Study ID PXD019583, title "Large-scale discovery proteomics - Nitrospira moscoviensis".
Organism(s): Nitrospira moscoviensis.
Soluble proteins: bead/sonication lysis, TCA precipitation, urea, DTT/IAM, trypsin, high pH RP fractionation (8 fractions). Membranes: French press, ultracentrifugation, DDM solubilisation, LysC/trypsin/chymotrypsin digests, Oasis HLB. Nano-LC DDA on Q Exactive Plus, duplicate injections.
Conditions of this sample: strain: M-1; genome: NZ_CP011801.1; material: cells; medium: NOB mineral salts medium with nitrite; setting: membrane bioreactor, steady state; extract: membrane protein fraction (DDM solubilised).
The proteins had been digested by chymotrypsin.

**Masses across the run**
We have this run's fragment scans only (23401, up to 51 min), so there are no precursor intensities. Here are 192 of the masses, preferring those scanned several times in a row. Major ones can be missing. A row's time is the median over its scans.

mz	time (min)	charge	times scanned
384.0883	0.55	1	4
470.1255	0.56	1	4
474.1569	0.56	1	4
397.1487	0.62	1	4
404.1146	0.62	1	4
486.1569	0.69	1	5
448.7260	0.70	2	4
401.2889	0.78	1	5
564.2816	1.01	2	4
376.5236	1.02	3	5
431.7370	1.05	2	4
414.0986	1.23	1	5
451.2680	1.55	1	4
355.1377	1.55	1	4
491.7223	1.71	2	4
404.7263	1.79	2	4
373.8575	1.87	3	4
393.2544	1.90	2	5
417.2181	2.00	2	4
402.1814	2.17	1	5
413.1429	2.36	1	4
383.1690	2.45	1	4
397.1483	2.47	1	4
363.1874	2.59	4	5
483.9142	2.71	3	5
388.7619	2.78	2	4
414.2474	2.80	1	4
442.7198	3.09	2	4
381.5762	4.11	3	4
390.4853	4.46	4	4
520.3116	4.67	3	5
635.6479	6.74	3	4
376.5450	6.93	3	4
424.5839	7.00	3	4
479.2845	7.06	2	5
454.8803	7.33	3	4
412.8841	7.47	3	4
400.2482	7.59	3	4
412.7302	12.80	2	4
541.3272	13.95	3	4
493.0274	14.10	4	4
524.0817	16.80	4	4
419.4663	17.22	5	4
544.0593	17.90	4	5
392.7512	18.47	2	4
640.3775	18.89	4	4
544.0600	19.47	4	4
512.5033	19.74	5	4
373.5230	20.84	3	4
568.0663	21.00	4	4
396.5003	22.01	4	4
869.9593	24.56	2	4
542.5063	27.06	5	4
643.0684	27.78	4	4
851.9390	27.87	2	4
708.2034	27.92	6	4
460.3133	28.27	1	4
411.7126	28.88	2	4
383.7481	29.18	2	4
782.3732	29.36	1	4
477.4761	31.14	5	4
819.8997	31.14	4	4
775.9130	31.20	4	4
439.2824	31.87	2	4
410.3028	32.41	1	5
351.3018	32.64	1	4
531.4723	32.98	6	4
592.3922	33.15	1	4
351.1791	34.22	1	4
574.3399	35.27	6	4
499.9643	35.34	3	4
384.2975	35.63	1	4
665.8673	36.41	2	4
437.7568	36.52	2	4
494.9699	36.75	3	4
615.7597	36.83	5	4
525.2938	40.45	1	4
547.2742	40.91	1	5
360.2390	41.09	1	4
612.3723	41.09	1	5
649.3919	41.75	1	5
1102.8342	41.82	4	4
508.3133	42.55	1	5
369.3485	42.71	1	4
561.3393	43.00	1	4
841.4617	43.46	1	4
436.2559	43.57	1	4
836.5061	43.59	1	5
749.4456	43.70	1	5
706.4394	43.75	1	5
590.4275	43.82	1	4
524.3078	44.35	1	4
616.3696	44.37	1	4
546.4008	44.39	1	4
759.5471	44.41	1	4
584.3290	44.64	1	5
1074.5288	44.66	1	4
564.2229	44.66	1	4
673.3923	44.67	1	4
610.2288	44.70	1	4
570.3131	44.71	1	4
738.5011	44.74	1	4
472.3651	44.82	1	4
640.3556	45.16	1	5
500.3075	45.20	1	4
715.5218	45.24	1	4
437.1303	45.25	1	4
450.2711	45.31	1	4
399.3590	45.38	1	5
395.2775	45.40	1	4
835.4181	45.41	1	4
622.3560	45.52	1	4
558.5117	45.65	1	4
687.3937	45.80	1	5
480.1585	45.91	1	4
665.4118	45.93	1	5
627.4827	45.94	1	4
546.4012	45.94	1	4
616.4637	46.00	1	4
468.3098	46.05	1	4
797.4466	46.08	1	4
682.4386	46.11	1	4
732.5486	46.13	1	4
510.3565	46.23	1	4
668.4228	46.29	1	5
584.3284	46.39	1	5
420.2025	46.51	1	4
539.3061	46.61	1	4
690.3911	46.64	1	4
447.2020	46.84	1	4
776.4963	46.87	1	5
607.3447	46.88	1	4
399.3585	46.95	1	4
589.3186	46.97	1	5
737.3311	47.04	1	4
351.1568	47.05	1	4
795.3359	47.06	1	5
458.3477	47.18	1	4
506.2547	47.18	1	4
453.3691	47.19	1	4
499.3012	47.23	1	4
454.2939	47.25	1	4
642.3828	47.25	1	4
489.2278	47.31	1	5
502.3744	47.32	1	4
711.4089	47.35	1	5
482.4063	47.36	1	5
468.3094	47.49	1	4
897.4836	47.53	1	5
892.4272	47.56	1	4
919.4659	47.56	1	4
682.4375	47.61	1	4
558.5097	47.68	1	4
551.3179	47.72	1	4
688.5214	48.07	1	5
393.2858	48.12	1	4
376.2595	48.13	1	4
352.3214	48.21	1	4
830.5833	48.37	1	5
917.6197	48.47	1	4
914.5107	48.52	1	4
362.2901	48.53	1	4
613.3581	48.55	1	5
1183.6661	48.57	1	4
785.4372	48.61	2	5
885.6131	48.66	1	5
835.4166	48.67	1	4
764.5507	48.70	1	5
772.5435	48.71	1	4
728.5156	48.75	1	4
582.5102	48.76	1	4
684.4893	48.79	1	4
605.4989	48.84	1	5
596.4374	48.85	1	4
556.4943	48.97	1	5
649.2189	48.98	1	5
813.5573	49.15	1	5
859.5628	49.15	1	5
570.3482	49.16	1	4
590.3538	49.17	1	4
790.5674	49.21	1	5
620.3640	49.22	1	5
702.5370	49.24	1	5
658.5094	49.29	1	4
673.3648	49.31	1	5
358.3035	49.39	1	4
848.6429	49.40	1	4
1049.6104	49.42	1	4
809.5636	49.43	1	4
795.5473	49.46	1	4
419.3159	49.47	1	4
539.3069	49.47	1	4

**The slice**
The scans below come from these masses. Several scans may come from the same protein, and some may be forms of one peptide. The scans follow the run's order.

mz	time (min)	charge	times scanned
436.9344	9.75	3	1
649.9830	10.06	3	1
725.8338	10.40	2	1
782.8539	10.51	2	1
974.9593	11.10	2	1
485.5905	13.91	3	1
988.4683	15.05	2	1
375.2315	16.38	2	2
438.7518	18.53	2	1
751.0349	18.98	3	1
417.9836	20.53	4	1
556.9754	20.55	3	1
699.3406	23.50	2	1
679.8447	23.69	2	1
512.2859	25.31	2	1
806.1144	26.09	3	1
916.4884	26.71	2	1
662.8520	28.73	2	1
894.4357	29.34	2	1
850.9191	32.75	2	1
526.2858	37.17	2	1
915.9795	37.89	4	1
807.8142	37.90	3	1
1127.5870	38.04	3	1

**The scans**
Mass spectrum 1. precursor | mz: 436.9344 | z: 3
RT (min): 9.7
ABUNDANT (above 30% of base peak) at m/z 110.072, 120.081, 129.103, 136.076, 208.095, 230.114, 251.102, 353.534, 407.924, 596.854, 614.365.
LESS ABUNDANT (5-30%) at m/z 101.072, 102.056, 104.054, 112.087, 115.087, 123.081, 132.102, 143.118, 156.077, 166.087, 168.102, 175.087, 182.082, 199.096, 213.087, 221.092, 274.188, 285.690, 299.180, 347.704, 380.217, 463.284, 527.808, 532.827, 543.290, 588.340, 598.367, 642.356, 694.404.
Peptide candidates:
* VQRTLPVRRPS [0.70]
Protein: Bifunctional NAD(P)H-hydrate repair enzyme (nnr, A0A0K2GIS6), if the peptide is right
Ions assigned: y5 614.365 | y10-NH3++ 596.854 | y6-NH3 694.404 | immonium R-NH3 112.087 | b5 598.367 | y6-NH3++ 347.704 | y9-NH3++ 532.827 | y5-NH3++ 299.180 | y8++ 463.284 | immonium Q 101.072

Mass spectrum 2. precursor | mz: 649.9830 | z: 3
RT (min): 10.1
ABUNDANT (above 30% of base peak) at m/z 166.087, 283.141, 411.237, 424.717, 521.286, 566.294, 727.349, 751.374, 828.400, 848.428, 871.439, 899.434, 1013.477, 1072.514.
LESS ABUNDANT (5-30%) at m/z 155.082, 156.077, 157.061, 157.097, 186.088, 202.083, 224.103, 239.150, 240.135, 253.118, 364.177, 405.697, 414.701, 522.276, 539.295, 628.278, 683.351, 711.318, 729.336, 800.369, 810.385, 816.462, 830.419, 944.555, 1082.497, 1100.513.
Peptide candidates:
* VGARNNDTANSPGQKQGSF [0.99]
Protein: Putative Vitamin B12 transporter BtuB (NITMOv2_1830, A0A0K2GBC1)
Ions assigned: y8 848.428 | b7 727.349 | y1 166.087 | b9 899.434 | y8++ 424.717 | internal PGQ 283.141 | b10 1013.477 | a9 871.439 | y5 566.294 | y7 751.374 | b8 828.400 | a11 1072.514 | internal PGQK 411.237 | internal NS 202.083 | b11 1100.513 | y2 253.118 | internal AN 186.088 | b8-H2O++ 405.697 | b8-H2O 810.385 | b7++ 364.177 | b11-H2O 1082.497 | internal PGQKQ 539.295 | internal PG 155.082 | y8-H2O 830.419 | b8++ 414.701 | b2 157.097

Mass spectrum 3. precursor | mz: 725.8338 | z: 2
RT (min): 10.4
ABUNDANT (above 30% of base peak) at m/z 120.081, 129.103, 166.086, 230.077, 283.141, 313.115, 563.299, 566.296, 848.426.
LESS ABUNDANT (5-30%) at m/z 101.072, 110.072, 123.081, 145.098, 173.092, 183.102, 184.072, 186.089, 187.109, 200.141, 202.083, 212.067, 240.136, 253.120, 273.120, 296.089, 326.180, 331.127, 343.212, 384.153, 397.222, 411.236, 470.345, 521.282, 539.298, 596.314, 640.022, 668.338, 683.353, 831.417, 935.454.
Compared with scan 2, this peptide measures about 497.27 Da lighter. Recurring here: that scan's y1, y2, y5 and y8. Shifted by that mass: scan 2's b7 to 230.077 (b2 here), b8 to 331.127 (b3 here).
Peptide candidates:
* NDTANSPGQKQGSF [0.99]
Protein: Putative Vitamin B12 transporter BtuB (NITMOv2_1830, A0A0K2GBC1)
Ions assigned: b2 230.077 | y8 848.426 | b3-H2O 313.115 | y1 166.086 | immonium F 120.081 | internal PGQ 283.141 | y5 566.296 | b3 331.127 | internal PGQK 411.236 | a2 202.083 | immonium Q 101.072 | b4-H2O 384.153 | y9 935.454 | internal AN 186.089 | internal ANS 273.120 | b2-H2O 212.067 | internal PGQKQ 539.298 | y2 253.120 | internal TA-CO 145.098 | internal TA 173.092 | internal PGQKQG 596.314

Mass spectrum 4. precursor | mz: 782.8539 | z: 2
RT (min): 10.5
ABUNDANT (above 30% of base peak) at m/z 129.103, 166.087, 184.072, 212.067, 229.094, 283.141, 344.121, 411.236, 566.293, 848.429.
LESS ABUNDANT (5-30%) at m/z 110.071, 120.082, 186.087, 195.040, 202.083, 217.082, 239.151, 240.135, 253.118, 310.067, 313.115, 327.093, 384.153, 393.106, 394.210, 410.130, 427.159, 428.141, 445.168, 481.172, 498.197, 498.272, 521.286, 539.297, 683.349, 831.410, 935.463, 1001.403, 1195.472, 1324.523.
Compared with scan 3, the neutral mass is about 114.04 Da heavier. Recurring here: scan 3's y1, y2, y5, y8 and y9. Moved by the same mass: scan 3's b2 to 344.121 (b3 here), b3 to 445.168 (b4 here).
Peptide candidates:
* NNDTANSPGQKQGSF [0.99]
Protein: Putative Vitamin B12 transporter BtuB (NITMOv2_1830, A0A0K2GBC1)
Ions assigned: y8 848.429 | b2 229.094 | internal PGQ 283.141 | b2-NH3 212.067 | y1 166.087 | y5 566.293 | internal NS-H2O 184.072 | internal PGQK 411.236 | b3 344.121 | immonium F 120.082 | b3-NH3 327.093 | b4-NH3 428.141 | internal PGQKQ 539.297 | y9 935.463 | b4 445.168 | b4-H2O 427.159 | y2 253.118 | internal AN 186.087 | internal DT 217.082 | b5-H2O 498.197 | internal NS 202.083

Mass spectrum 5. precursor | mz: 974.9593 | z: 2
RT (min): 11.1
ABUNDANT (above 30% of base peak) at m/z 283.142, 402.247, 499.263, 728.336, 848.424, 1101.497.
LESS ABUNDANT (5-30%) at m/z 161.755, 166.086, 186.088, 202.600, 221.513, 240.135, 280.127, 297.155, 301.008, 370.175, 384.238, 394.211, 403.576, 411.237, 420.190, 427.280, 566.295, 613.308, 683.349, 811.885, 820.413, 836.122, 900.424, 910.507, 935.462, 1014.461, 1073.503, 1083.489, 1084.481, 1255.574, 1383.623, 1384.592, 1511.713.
Relative to scan 2, the neutral mass is about 0.98 Da heavier. Shared peaks include scan 2's y1, y5 and y8. Shifted by that mass: scan 2's b7 to 728.336, b9 to 900.424, b10 to 1014.461, b11 to 1101.497.
Peptide candidates:
* VGARN(+0.98)NDTANSPGQKQGSF [0.60]
* VGARNN(+0.98)DTANSPGQKQGSF [0.40]
Protein: Putative Vitamin B12 transporter BtuB (NITMOv2_1830, A0A0K2GBC1)
Ions assigned for the first candidate: b5 499.263 | y8 848.424 | b7 728.336 | b11 1101.497 | internal PGQ 283.142 | b10 1014.461 | y5 566.295 | b14 1383.623 | internal PGQK 411.237 | b11-NH3 1084.481 | b11-H2O 1083.489 | b4 384.238 | b9 900.424 | a11 1073.503 | b6 613.308 | internal AN 186.088 | b15 1511.713 | internal ANSP 370.175 | y4-H2O 420.190 | b16-NH3++ 811.885 | y9 935.462 | b13 1255.574 | y1 166.086

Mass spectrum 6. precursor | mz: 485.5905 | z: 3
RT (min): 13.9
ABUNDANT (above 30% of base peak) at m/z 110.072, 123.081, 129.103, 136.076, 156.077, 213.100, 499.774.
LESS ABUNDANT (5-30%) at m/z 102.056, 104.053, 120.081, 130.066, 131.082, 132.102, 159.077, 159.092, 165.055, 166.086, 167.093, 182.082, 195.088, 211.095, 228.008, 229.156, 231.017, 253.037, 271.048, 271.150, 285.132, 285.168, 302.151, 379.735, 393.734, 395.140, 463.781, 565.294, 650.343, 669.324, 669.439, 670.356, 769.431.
Peptide candidates:
* SRRSTVVPDMIGH [0.90]
Protein: Small ribosomal subunit protein uS19 (rpsS, A0A0K2G9L0)
Ions assigned: y1 156.077 | b9++ 499.774 | immonium H 110.072 | y2 213.100 | b10++ 565.294 | y2-H2O 195.088 | b7++ 393.734 | immonium M 104.053 | b7-NH3 769.431 | b12++ 650.343

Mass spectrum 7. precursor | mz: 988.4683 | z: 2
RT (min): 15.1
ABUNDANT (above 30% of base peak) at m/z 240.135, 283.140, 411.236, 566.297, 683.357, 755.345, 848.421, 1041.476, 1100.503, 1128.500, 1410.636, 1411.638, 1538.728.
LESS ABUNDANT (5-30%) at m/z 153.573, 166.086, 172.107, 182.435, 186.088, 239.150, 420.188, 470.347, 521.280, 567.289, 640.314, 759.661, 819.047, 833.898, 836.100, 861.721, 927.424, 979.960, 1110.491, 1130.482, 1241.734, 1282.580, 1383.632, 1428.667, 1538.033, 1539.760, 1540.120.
Compared with scan 2, this peptide measures about 27.99 Da heavier. Recurring here: scan 2's y1, y5 and y8. Shifted by that mass: scan 2's b7 to 755.345, b9 to 927.424, b10 to 1041.476, b11 to 1128.500.
Peptide candidates:
* (+27.99)-VGARNNDTANSPGQKQGSF [0.65]
Protein: Putative Vitamin B12 transporter BtuB (NITMOv2_1830, A0A0K2GBC1), if the peptide is right
Ions assigned: b11 1128.500 | b7 755.345 | a11 1100.503 | y8 848.421 | b10 1041.476 | internal PGQK 411.236 | y5 566.297 | internal PGQ 283.140 | b15 1538.728 | b14 13C 1411.638 | b14 1410.636 | b9 927.424 | b11-H2O 1110.491 | b6 640.314 | y1 166.086 | internal AN 186.088 | b16++ 833.898 | y4-H2O 420.188 | parent-NH3++ 979.960 | b13 1282.580

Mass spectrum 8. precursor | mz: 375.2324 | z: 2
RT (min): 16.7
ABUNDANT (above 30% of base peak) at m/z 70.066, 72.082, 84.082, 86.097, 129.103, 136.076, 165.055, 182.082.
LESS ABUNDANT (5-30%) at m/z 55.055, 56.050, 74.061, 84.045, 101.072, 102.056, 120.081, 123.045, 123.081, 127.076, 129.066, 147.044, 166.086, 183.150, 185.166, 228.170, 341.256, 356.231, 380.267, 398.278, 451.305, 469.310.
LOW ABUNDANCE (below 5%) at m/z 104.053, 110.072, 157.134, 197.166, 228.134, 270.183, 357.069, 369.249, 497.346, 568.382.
Peptide candidates:
* AGVKLVY [0.80]
Protein: Putative Vitamin B12 transporter BtuB (NITMOv2_1830, A0A0K2GBC1), if the peptide is right
Ions assigned: immonium V 72.082 | immonium Y 136.076 | y1 182.082 | immonium L/I 86.097 | immonium K-NH3 84.082 | b5 469.310 | b2 129.066 | a2 101.072 | b5-H2O 451.305 | internal GVKL 398.278 | b4 356.231 | internal VKL 341.256 | internal VK 228.170 | b3 228.134 | b6 568.382

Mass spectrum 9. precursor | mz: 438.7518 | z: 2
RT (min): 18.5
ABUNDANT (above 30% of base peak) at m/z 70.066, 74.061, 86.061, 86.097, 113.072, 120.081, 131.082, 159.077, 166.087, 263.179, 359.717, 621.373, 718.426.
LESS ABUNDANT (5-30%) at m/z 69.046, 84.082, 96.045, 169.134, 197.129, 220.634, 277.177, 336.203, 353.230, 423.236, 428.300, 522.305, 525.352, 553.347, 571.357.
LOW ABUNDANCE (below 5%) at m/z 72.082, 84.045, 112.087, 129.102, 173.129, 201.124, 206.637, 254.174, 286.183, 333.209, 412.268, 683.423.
Peptide candidates:
* GTPVRSIF [0.80]
Protein: Putative Vitamin B12 transporter BtuB (NITMOv2_1830, A0A0K2GBC1), if the peptide is right
Ions assigned: immonium P 70.066 | y1 166.087 | a2 131.082 | immonium F 120.081 | y6 718.426 | b2 159.077 | y5 621.373 | y6++ 359.717 | immonium L/I 86.097 | immonium T 74.061 | internal PVRSI 553.347 | internal PV-CO 169.134 | y4 522.305 | internal PVR 353.230 | internal PV 197.129 | immonium V 72.082 | internal SI-CO 173.129 | immonium R-NH3 112.087 | internal SI 201.124

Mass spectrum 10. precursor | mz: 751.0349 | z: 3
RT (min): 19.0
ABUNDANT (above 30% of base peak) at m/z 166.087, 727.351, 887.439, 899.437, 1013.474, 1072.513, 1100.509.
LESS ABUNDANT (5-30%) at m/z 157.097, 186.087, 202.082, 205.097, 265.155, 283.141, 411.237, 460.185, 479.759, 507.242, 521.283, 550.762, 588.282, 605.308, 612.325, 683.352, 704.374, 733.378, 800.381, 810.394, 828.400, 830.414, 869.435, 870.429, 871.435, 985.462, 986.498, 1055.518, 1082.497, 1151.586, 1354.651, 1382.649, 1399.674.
Compared with scan 2, the neutral mass is about 303.16 Da heavier. Recurring here: that scan's b2, b7, b8, b9, b10, b11 and y1. Shifted by that mass: that scan's y8 to 1151.586 (y11 here).
Peptide candidates:
* VGARNNDTANSPGQKQGSFGVF [0.90]
Protein: Putative Vitamin B12 transporter BtuB (NITMOv2_1830, A0A0K2GBC1)
Ions assigned: y1 166.087 | b11 1100.509 | b7 727.351 | b9 899.437 | b10 1013.474 | a11 1072.513 | b11-H2O 1082.497 | internal PGQ 283.141 | b14 1382.649 | b8 828.400 | a9 871.435 | internal NS 202.082 | y2 265.155 | b2 157.097 | internal FG 205.097 | a14 1354.651 | b11++ 550.762 | internal AN 186.087 | internal PGQK 411.237 | b20-NH3++ 985.462 | y11 1151.586 | b6 612.325 | b8-H2O 810.394 | b10++ 507.242

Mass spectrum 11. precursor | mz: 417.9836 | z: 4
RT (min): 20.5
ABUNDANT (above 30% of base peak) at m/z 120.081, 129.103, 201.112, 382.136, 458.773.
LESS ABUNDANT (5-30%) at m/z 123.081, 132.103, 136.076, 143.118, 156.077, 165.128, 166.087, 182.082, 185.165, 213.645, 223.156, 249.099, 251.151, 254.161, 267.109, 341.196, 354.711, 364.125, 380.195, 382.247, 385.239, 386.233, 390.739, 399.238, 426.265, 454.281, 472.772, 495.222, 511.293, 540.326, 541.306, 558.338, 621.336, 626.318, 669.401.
Peptide candidates:
* PRSISKGAFVDEHLL [0.99]
Protein: Small ribosomal subunit protein uS19 (rpsS, A0A0K2G9L0)
Ions assigned: immonium F 120.081 | internal DEH 382.136 | internal DEH-H2O 364.125 | internal DEHL 495.222 | y5 626.318 | b2 254.161 | b7-H2O++ 354.711 | y1 132.103 | b4 454.281 | b5 541.306 | b8++ 399.238 | b3 341.196 | b6 669.401 | b9++ 472.772 | y4 511.293 | internal EHL 380.195 | y3 382.247

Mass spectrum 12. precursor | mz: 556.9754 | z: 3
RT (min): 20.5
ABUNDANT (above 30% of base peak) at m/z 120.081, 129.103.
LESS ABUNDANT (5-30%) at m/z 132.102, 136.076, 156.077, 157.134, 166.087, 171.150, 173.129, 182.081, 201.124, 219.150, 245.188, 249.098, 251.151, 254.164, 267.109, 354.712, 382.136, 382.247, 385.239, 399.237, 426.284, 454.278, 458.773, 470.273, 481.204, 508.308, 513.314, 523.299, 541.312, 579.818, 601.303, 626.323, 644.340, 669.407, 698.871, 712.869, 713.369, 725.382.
Same neutral mass as scan 11, at another charge and at about the same time. Recurring here: that scan's b2, b4, b5, b6, b8++, y1, y3 and y5.
Peptide candidates:
* PRSISKGAFVDEHLL [0.99]
Protein: Small ribosomal subunit protein uS19 (rpsS, A0A0K2G9L0)
Ions assigned: immonium F 120.081 | b5 541.312 | b13++ 13C 713.369 | internal EH 267.109 | b7-H2O++ 354.712 | b6 669.407 | b12++ 644.340 | b13++ 712.869 | b11++ 579.818 | y5 626.323 | y1 132.102 | b4 454.278 | internal DEH 382.136 | y2 245.188 | internal EH-H2O 249.098 | internal HL 251.151 | b5-H2O 523.299 | b2 254.164 | internal VDEH 481.204 | y3 382.247 | a4 426.284 | a5 513.314 | internal SI 201.124 | b8++ 399.237 | internal SI-CO 173.129 | y6 725.382

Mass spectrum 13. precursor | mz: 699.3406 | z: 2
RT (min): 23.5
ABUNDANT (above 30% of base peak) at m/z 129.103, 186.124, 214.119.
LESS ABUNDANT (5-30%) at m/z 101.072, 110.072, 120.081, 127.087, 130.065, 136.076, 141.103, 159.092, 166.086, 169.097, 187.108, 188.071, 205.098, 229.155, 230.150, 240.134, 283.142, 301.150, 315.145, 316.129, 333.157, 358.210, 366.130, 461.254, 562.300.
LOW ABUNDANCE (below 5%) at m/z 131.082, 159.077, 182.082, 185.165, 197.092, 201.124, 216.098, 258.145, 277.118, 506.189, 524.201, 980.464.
Peptide candidates:
* NVSASYDVTKQW [0.98]
Protein: Putative Vitamin B12 transporter BtuB (NITMOv2_1830, A0A0K2GBC1)
Ions assigned: a2 186.124 | b2 214.119 | internal VS-H2O 169.097 | internal TK 230.150 | internal VS 187.108 | immonium Y 136.076 | y2-H2O 315.145 | b3-H2O 283.142 | y3 461.254 | internal SYD 366.130 | y1 205.098 | y4 562.300 | immonium W 159.092 | y2 333.157 | internal VSA-H2O 240.134 | internal TKQ 358.210 | immonium Q 101.072 | b3 301.150 | y2-NH3 316.129 | b2-NH3 197.092 | internal SA 159.077 | internal SA-CO 131.082 | internal VT 201.124 | internal VSA 258.145

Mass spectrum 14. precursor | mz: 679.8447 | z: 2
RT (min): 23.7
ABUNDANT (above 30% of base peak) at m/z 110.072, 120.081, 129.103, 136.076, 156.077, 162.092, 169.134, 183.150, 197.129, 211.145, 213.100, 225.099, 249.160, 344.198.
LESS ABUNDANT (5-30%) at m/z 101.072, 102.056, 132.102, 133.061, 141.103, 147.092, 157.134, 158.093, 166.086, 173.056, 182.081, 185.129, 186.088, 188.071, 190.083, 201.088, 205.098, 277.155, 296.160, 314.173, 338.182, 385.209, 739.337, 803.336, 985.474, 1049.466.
Peptide candidates:
* IPVFVTENM(+15.99)VGH [0.70]
Protein: Small ribosomal subunit protein uS19 (rpsS, A0A0K2G9L0), if the peptide is right
Ions assigned: immonium H 110.072 | b2 211.145 | immonium F 120.081 | y1 156.077 | internal PVF 344.198 | a2 183.150 | y2 213.100 | y7 803.336 | y9-CH4SO 985.474 | y9 1049.466 | y7-CH4SO 739.337 | immonium E 102.056

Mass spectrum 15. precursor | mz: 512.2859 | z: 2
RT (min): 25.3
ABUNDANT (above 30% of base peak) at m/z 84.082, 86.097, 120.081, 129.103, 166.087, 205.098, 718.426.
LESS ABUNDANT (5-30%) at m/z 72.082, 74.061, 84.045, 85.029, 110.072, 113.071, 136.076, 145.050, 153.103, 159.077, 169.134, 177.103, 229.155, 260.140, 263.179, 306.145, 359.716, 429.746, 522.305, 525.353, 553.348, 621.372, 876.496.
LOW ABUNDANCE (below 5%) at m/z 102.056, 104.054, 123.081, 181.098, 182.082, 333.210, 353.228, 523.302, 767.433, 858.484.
Peptide candidates:
* FGTPVRSIF [0.99]
Protein: Putative Vitamin B12 transporter BtuB (NITMOv2_1830, A0A0K2GBC1)
Ions assigned: immonium F 120.081 | immonium L/I 86.097 | y6 718.426 | y1 166.087 | b2 205.098 | immonium V 72.082 | immonium T 74.061 | y6++ 359.716 | a2 177.103 | y5 621.372 | internal GT 159.077 | y8 876.496 | b8++ 429.746 | b3 306.145 | y4 522.305 | internal PVRSI 553.348 | internal PVR 353.228 | b8 858.484

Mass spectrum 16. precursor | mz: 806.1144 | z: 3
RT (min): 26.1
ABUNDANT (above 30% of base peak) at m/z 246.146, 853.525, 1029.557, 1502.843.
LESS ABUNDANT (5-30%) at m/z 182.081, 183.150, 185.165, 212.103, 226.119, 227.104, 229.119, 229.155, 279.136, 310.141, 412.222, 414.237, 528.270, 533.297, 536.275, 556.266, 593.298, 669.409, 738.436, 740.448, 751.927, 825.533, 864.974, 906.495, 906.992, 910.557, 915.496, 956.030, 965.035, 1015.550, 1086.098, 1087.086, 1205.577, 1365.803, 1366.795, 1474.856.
Peptide candidates:
* IAGRTAVAIGPGLSTHPETVELVQ [0.90]
Protein: Bifunctional NAD(P)H-hydrate repair enzyme (nnr, A0A0K2GIS6)
Ions assigned: b21++ 1029.557 | b16 1502.843 | y2 246.146 | b9 853.525 | b10 910.557 | internal PETVE 556.266 | b8 740.448 | b19-NH3++ 906.992 | b22++ 1086.098 | b20++ 965.035 | b16++ 751.927 | b19++ 915.496 | b19-H2O++ 906.495 | b18++ 864.974 | b20-H2O++ 956.030 | b7 669.409 | y2-NH3 229.119 | b15 13C 1366.795 | internal GPG 212.103 | a9 825.533 | internal PE 227.104 | b15 1365.803 | a16 1474.856

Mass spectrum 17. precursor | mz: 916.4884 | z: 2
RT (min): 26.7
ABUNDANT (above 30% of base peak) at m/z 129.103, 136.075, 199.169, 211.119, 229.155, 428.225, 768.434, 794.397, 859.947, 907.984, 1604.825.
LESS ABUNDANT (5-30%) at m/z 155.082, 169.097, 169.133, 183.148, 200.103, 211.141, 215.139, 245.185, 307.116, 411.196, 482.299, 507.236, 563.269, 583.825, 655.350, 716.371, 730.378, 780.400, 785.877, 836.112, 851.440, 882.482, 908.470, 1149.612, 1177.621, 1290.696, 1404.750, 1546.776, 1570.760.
Peptide candidates:
* ARAENLLNQRYEEIL [0.99]
Protein: Putative Vitamin B12 transporter BtuB (NITMOv2_1830, A0A0K2GBC1)
Ions assigned: b2-NH3 211.119 | b13++ 794.397 | b4 428.225 | b7 768.434 | immonium Y 136.075 | y13 1604.825 | b8 882.482 | y9 1177.621 | y11 1404.750 | b10++ 583.825 | y10 1290.696 | b6 655.350 | b10-NH3 1149.612 | y2 245.185 | b13-NH3++ 785.877 | b13-NH3 1570.760 | b4-NH3 411.196

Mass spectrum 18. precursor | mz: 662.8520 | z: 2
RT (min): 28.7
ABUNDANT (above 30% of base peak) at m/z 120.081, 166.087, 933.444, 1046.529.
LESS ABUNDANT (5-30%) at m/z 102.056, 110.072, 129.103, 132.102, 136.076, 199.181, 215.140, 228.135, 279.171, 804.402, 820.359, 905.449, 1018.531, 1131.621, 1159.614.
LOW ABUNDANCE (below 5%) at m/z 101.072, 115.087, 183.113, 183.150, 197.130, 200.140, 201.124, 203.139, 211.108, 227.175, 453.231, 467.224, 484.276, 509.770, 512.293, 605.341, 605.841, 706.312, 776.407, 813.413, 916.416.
Peptide candidates:
* LNQRYEEILF [0.99]
Protein: Putative Vitamin B12 transporter BtuB (NITMOv2_1830, A0A0K2GBC1)
Ions assigned: b7 933.444 | immonium F 120.081 | y1 166.087 | b8 1046.529 | y2 279.171 | a7 905.449 | a8 1018.531 | b6 804.402 | immonium E 102.056 | immonium Y 136.076 | internal IL-CO 199.181 | a9 1131.621 | b2 228.135 | b9 1159.614 | b4 512.293 | b7++ 467.224 | b7-NH3 916.416 | internal IL 227.175 | immonium Q 101.072 | b2-NH3 211.108 | a6 776.407 | a2 200.140

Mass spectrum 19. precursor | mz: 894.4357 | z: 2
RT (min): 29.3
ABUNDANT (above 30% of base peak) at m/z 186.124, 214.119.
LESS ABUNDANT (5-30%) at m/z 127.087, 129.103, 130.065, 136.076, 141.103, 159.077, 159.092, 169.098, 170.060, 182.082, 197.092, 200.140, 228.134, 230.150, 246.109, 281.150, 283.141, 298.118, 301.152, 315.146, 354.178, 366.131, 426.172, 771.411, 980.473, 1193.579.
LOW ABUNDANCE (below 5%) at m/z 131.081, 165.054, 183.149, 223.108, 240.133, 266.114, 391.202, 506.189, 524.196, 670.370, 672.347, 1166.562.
Peptide candidates:
* NVSASYDVTKQWQVY [0.90]
Protein: Putative Vitamin B12 transporter BtuB (NITMOv2_1830, A0A0K2GBC1)
Ions assigned: a2 186.124 | b2 214.119 | b3-H2O 283.141 | immonium W 159.092 | y1 182.082 | internal QW 315.146 | immonium Y 136.076 | internal TK 230.150 | internal SYD 366.131 | b3 301.152 | y2 281.150 | b4-H2O 354.178 | internal QV-CO 200.140 | b11 1193.579 | internal SA 159.077 | b2-NH3 197.092 | internal QV 228.134 | internal SAS 246.109 | internal SA-CO 131.081 | y3-H2O 391.202

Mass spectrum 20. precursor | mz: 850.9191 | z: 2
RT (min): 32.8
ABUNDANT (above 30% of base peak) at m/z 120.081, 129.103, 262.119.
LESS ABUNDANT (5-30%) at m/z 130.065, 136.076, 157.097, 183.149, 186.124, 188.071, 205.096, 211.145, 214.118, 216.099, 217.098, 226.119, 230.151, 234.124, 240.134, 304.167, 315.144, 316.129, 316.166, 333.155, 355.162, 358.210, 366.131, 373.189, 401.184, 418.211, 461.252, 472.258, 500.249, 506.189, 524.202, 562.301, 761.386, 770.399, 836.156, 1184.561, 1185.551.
Compared with scan 13, the neutral mass is about 303.16 Da heavier. Recurring here: that scan's y1, y2, y3 and y4.
Peptide candidates:
* GVFNVSASYDVTKQW [0.99]
Protein: Putative Vitamin B12 transporter BtuB (NITMOv2_1830, A0A0K2GBC1)
Ions assigned: immonium F 120.081 | a2 129.103 | internal FN 262.119 | y2-H2O 315.144 | internal TK 230.151 | immonium Y 136.076 | internal TKQ 358.210 | y3 461.252 | b4-NH3 401.184 | internal NV-CO 186.124 | internal SYD 366.131 | y2 333.155 | b3 304.167 | y2-NH3 316.129 | b5-NH3 500.249 | internal FN-CO 234.124 | y1 205.096 | y4 562.301 | b2 157.097 | y10 1184.561 | b4 418.211 | internal NV 214.118

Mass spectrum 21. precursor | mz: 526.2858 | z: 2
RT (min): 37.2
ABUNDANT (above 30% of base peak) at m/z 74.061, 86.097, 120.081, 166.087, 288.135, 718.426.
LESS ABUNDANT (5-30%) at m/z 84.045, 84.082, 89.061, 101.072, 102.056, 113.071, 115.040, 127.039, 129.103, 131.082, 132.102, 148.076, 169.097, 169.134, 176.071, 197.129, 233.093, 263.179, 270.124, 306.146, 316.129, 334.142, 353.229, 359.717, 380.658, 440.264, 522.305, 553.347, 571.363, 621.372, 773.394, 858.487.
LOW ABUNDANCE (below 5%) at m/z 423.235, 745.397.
Compared with scan 15, the neutral mass is about 28.00 Da heavier. The peaks in common include that scan's y1, y4, y5, y6 and y6++. Shifted by that mass: that scan's b2 to 233.093, b3 to 334.142.
Peptide candidates:
* (+27.99)-FGTPVRSIF [0.90]
Protein: Putative Vitamin B12 transporter BtuB (NITMOv2_1830, A0A0K2GBC1)
Ions assigned: immonium L/I 86.097 | y6 718.426 | immonium F 120.081 | immonium T 74.061 | y1 166.087 | b2 233.093 | b1 176.071 | a1 148.076 | y5 621.372 | internal PV-CO 169.134 | internal PVRSI 553.347 | y8-H2O 858.487 | internal PVR 353.229 | b7 773.394 | b3 334.142 | a3 306.146 | y4 522.305 | internal PVRS 440.264 | y6++ 359.717 | b3-H2O 316.129 | internal PV 197.129 | a7 745.397

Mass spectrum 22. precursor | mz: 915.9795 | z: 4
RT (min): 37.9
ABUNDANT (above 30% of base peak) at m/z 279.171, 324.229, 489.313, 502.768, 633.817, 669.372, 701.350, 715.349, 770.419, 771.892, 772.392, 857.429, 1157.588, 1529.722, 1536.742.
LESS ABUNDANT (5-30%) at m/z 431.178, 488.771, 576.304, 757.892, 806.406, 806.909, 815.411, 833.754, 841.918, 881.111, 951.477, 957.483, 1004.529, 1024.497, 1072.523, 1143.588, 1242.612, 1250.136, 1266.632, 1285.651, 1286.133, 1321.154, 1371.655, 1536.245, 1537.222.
Peptide candidates:
* GAVIRGDTPHFDYISAEASRGIGQAALDSDVPIIF with an M+2 precursor [0.90]
Protein: 6,7-dimethyl-8-ribityllumazine synthase (ribE, A0A0K2G9T0)
Ions assigned: b12++ 633.817 | y2 279.171 | b13++ 715.349 | y4 489.313 | internal PII 324.229 | b14++ 13C 772.392 | b7 669.372 | b25+++ 857.429 | b22++ 1157.588 | b30++ 13C 1536.742 | b10++ 502.768 | b14++ 771.892 | b8 770.419 | b11++ 576.304 | b24+++ 833.754 | b20++ 1072.523 | b26+++ 881.111 | b25++ 1285.651 | b24++ 1250.136 | b30++ 1536.245 | b26++ 1321.154 | b15-H2O++ 13C 806.909 | b16-H2O++ 841.918 | b12 1266.632 | b30+++ 1024.497 | b10 1004.529 | b15-H2O++ 806.406 | internal LDSD 431.178 | b15++ 815.411

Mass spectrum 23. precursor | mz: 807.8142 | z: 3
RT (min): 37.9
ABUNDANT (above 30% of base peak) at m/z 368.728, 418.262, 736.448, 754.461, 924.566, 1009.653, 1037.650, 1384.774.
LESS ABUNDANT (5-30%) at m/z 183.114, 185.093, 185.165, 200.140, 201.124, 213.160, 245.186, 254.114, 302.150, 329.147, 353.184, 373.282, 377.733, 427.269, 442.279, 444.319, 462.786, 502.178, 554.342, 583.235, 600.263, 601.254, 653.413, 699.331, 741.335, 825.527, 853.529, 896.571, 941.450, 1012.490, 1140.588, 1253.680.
Peptide candidates:
* RVGAGLVTVAIPSSVNDVLEAKLL [0.90]
Protein: Bifunctional NAD(P)H-hydrate repair enzyme (nnr, A0A0K2GIS6)
Ions assigned: b10 924.566 | b8-H2O++ 368.728 | a11 1009.653 | b8-H2O 736.448 | b11 1037.650 | b9-H2O++ 418.262 | b8 754.461 | y13 1384.774 | a10 896.571 | b9 853.529 | b8++ 377.733 | internal PSSVND 600.263 | b6 554.342 | b7 653.413 | internal AK 200.140 | internal VND 329.147 | y3 373.282 | internal VT 201.124 | y2 245.186 | internal LV-CO 185.165 | internal VT-H2O 183.114 | y4 444.319 | b10++ 462.786 | b9++ 427.269 | internal PS 185.093 | internal LV 213.160

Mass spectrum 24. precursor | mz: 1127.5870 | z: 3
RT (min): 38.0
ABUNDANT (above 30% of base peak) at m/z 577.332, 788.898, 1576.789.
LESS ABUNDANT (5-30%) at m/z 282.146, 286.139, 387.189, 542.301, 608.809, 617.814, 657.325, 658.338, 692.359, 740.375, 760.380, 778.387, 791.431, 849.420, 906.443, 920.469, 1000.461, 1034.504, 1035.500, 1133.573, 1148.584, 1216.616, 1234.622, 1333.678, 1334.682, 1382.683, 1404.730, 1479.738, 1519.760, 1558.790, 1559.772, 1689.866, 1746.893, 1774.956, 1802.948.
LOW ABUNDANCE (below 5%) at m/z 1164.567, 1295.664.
Peptide candidates:
* LNQGIDHAGQVTVADIGIPPSFIDEVDSRTTL with an M+2 precursor [0.99]
Protein: Bifunctional NAD(P)H-hydrate repair enzyme (nnr, A0A0K2GIS6)
Ions assigned: y14 1576.789 | y14++ 788.898 | y5 577.332 | y8 920.469 | y9 1035.500 | b11 1133.573 | b18 1802.948 | y13 1479.738 | b17 1689.866 | b12-H2O++ 608.809 | b10 1034.504 | y12 1382.683 | b15++ 760.380 | y16 1746.893 | b15 1519.760 | internal GID 286.139 | b13-H2O++ 658.338 | internal TVAD 387.189 | b12-H2O 1216.616 | y14-NH3 1559.772 | internal PPSFID 657.325 | b8 849.420 | y6 692.359 | y7 791.431 | internal PPSFI 542.301 | b7 778.387 | y14-H2O 1558.790 | a18 1774.956 | b12++ 617.814 | y13++ 740.375 | b9 906.443 | b13 13C 1334.682 | y10 1148.584 | internal PPS 282.146 | b13 1333.678 | b14 1404.730 | b12 1234.622 | y11 1295.664

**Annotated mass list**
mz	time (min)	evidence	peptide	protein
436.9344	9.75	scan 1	VQRTLPVRRPS (uncertain)	nnr, if the peptide is right
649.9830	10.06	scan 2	VGARNNDTANSPGQKQGSF	Putative Vitamin B12 transporter BtuB (A0A0K2GBC1)
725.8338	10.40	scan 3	NDTANSPGQKQGSF	Putative Vitamin B12 transporter BtuB (A0A0K2GBC1)
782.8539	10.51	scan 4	NNDTANSPGQKQGSF	Putative Vitamin B12 transporter BtuB (A0A0K2GBC1)
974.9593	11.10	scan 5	VGARN(+0.98)NDTANSPGQKQGSF (site uncertain)	Putative Vitamin B12 transporter BtuB (A0A0K2GBC1)
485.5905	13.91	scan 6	SRRSTVVPDMIGH	rpsS
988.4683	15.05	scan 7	(+27.99)-VGARNNDTANSPGQKQGSF (uncertain)	Putative Vitamin B12 transporter BtuB (A0A0K2GBC1), if the peptide is right
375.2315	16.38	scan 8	AGVKLVY (uncertain)	Putative Vitamin B12 transporter BtuB (A0A0K2GBC1), if the peptide is right
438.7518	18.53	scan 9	GTPVRSIF (uncertain)	Putative Vitamin B12 transporter BtuB (A0A0K2GBC1), if the peptide is right
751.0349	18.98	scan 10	VGARNNDTANSPGQKQGSFGVF	Putative Vitamin B12 transporter BtuB (A0A0K2GBC1)
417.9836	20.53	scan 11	PRSISKGAFVDEHLL	rpsS
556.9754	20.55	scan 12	PRSISKGAFVDEHLL	rpsS
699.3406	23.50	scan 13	NVSASYDVTKQW	Putative Vitamin B12 transporter BtuB (A0A0K2GBC1)
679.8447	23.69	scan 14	IPVFVTENM(+15.99)VGH (uncertain)	rpsS, if the peptide is right
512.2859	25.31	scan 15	FGTPVRSIF	Putative Vitamin B12 transporter BtuB (A0A0K2GBC1)
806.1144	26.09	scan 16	IAGRTAVAIGPGLSTHPETVELVQ	nnr
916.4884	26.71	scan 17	ARAENLLNQRYEEIL	Putative Vitamin B12 transporter BtuB (A0A0K2GBC1)
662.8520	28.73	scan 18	LNQRYEEILF	Putative Vitamin B12 transporter BtuB (A0A0K2GBC1)
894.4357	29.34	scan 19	NVSASYDVTKQWQVY	Putative Vitamin B12 transporter BtuB (A0A0K2GBC1)
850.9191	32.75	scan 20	GVFNVSASYDVTKQW	Putative Vitamin B12 transporter BtuB (A0A0K2GBC1)
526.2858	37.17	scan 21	(+27.99)-FGTPVRSIF	Putative Vitamin B12 transporter BtuB (A0A0K2GBC1)
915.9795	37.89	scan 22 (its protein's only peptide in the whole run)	GAVIRGDTPHFDYISAEASRGIGQAALDSDVPIIF with an M+2 precursor	ribE (rests on one peptide)
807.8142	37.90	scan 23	RVGAGLVTVAIPSSVNDVLEAKLL	nnr
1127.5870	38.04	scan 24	LNQGIDHAGQVTVADIGIPPSFIDEVDSRTTL with an M+2 precursor	nnr

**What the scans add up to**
- Scans 2, 3, 4, 5, 10, 13, 15, 17, 18, 19, 20 and 21: 10 peptides of Putative Vitamin B12 transporter BtuB (NITMOv2_1830, A0A0K2GBC1). These scans cover residues 606-667 of its 674 residues. Scans 7, 8 and 9 may belong here too.
- Scans 6, 11 and 12: 2 peptides of Small ribosomal subunit protein uS19 (rpsS, A0A0K2G9L0). These scans cover residues 2-16 and 35-47 of its 95 residues. Scan 14 may belong here too.
- Scans 16, 23 and 24: 3 peptides of Bifunctional NAD(P)H-hydrate repair enzyme (nnr, A0A0K2GIS6). These scans cover residues 198-229, 276-299 and 326-349 of its 518 residues. Scan 1 may belong here too.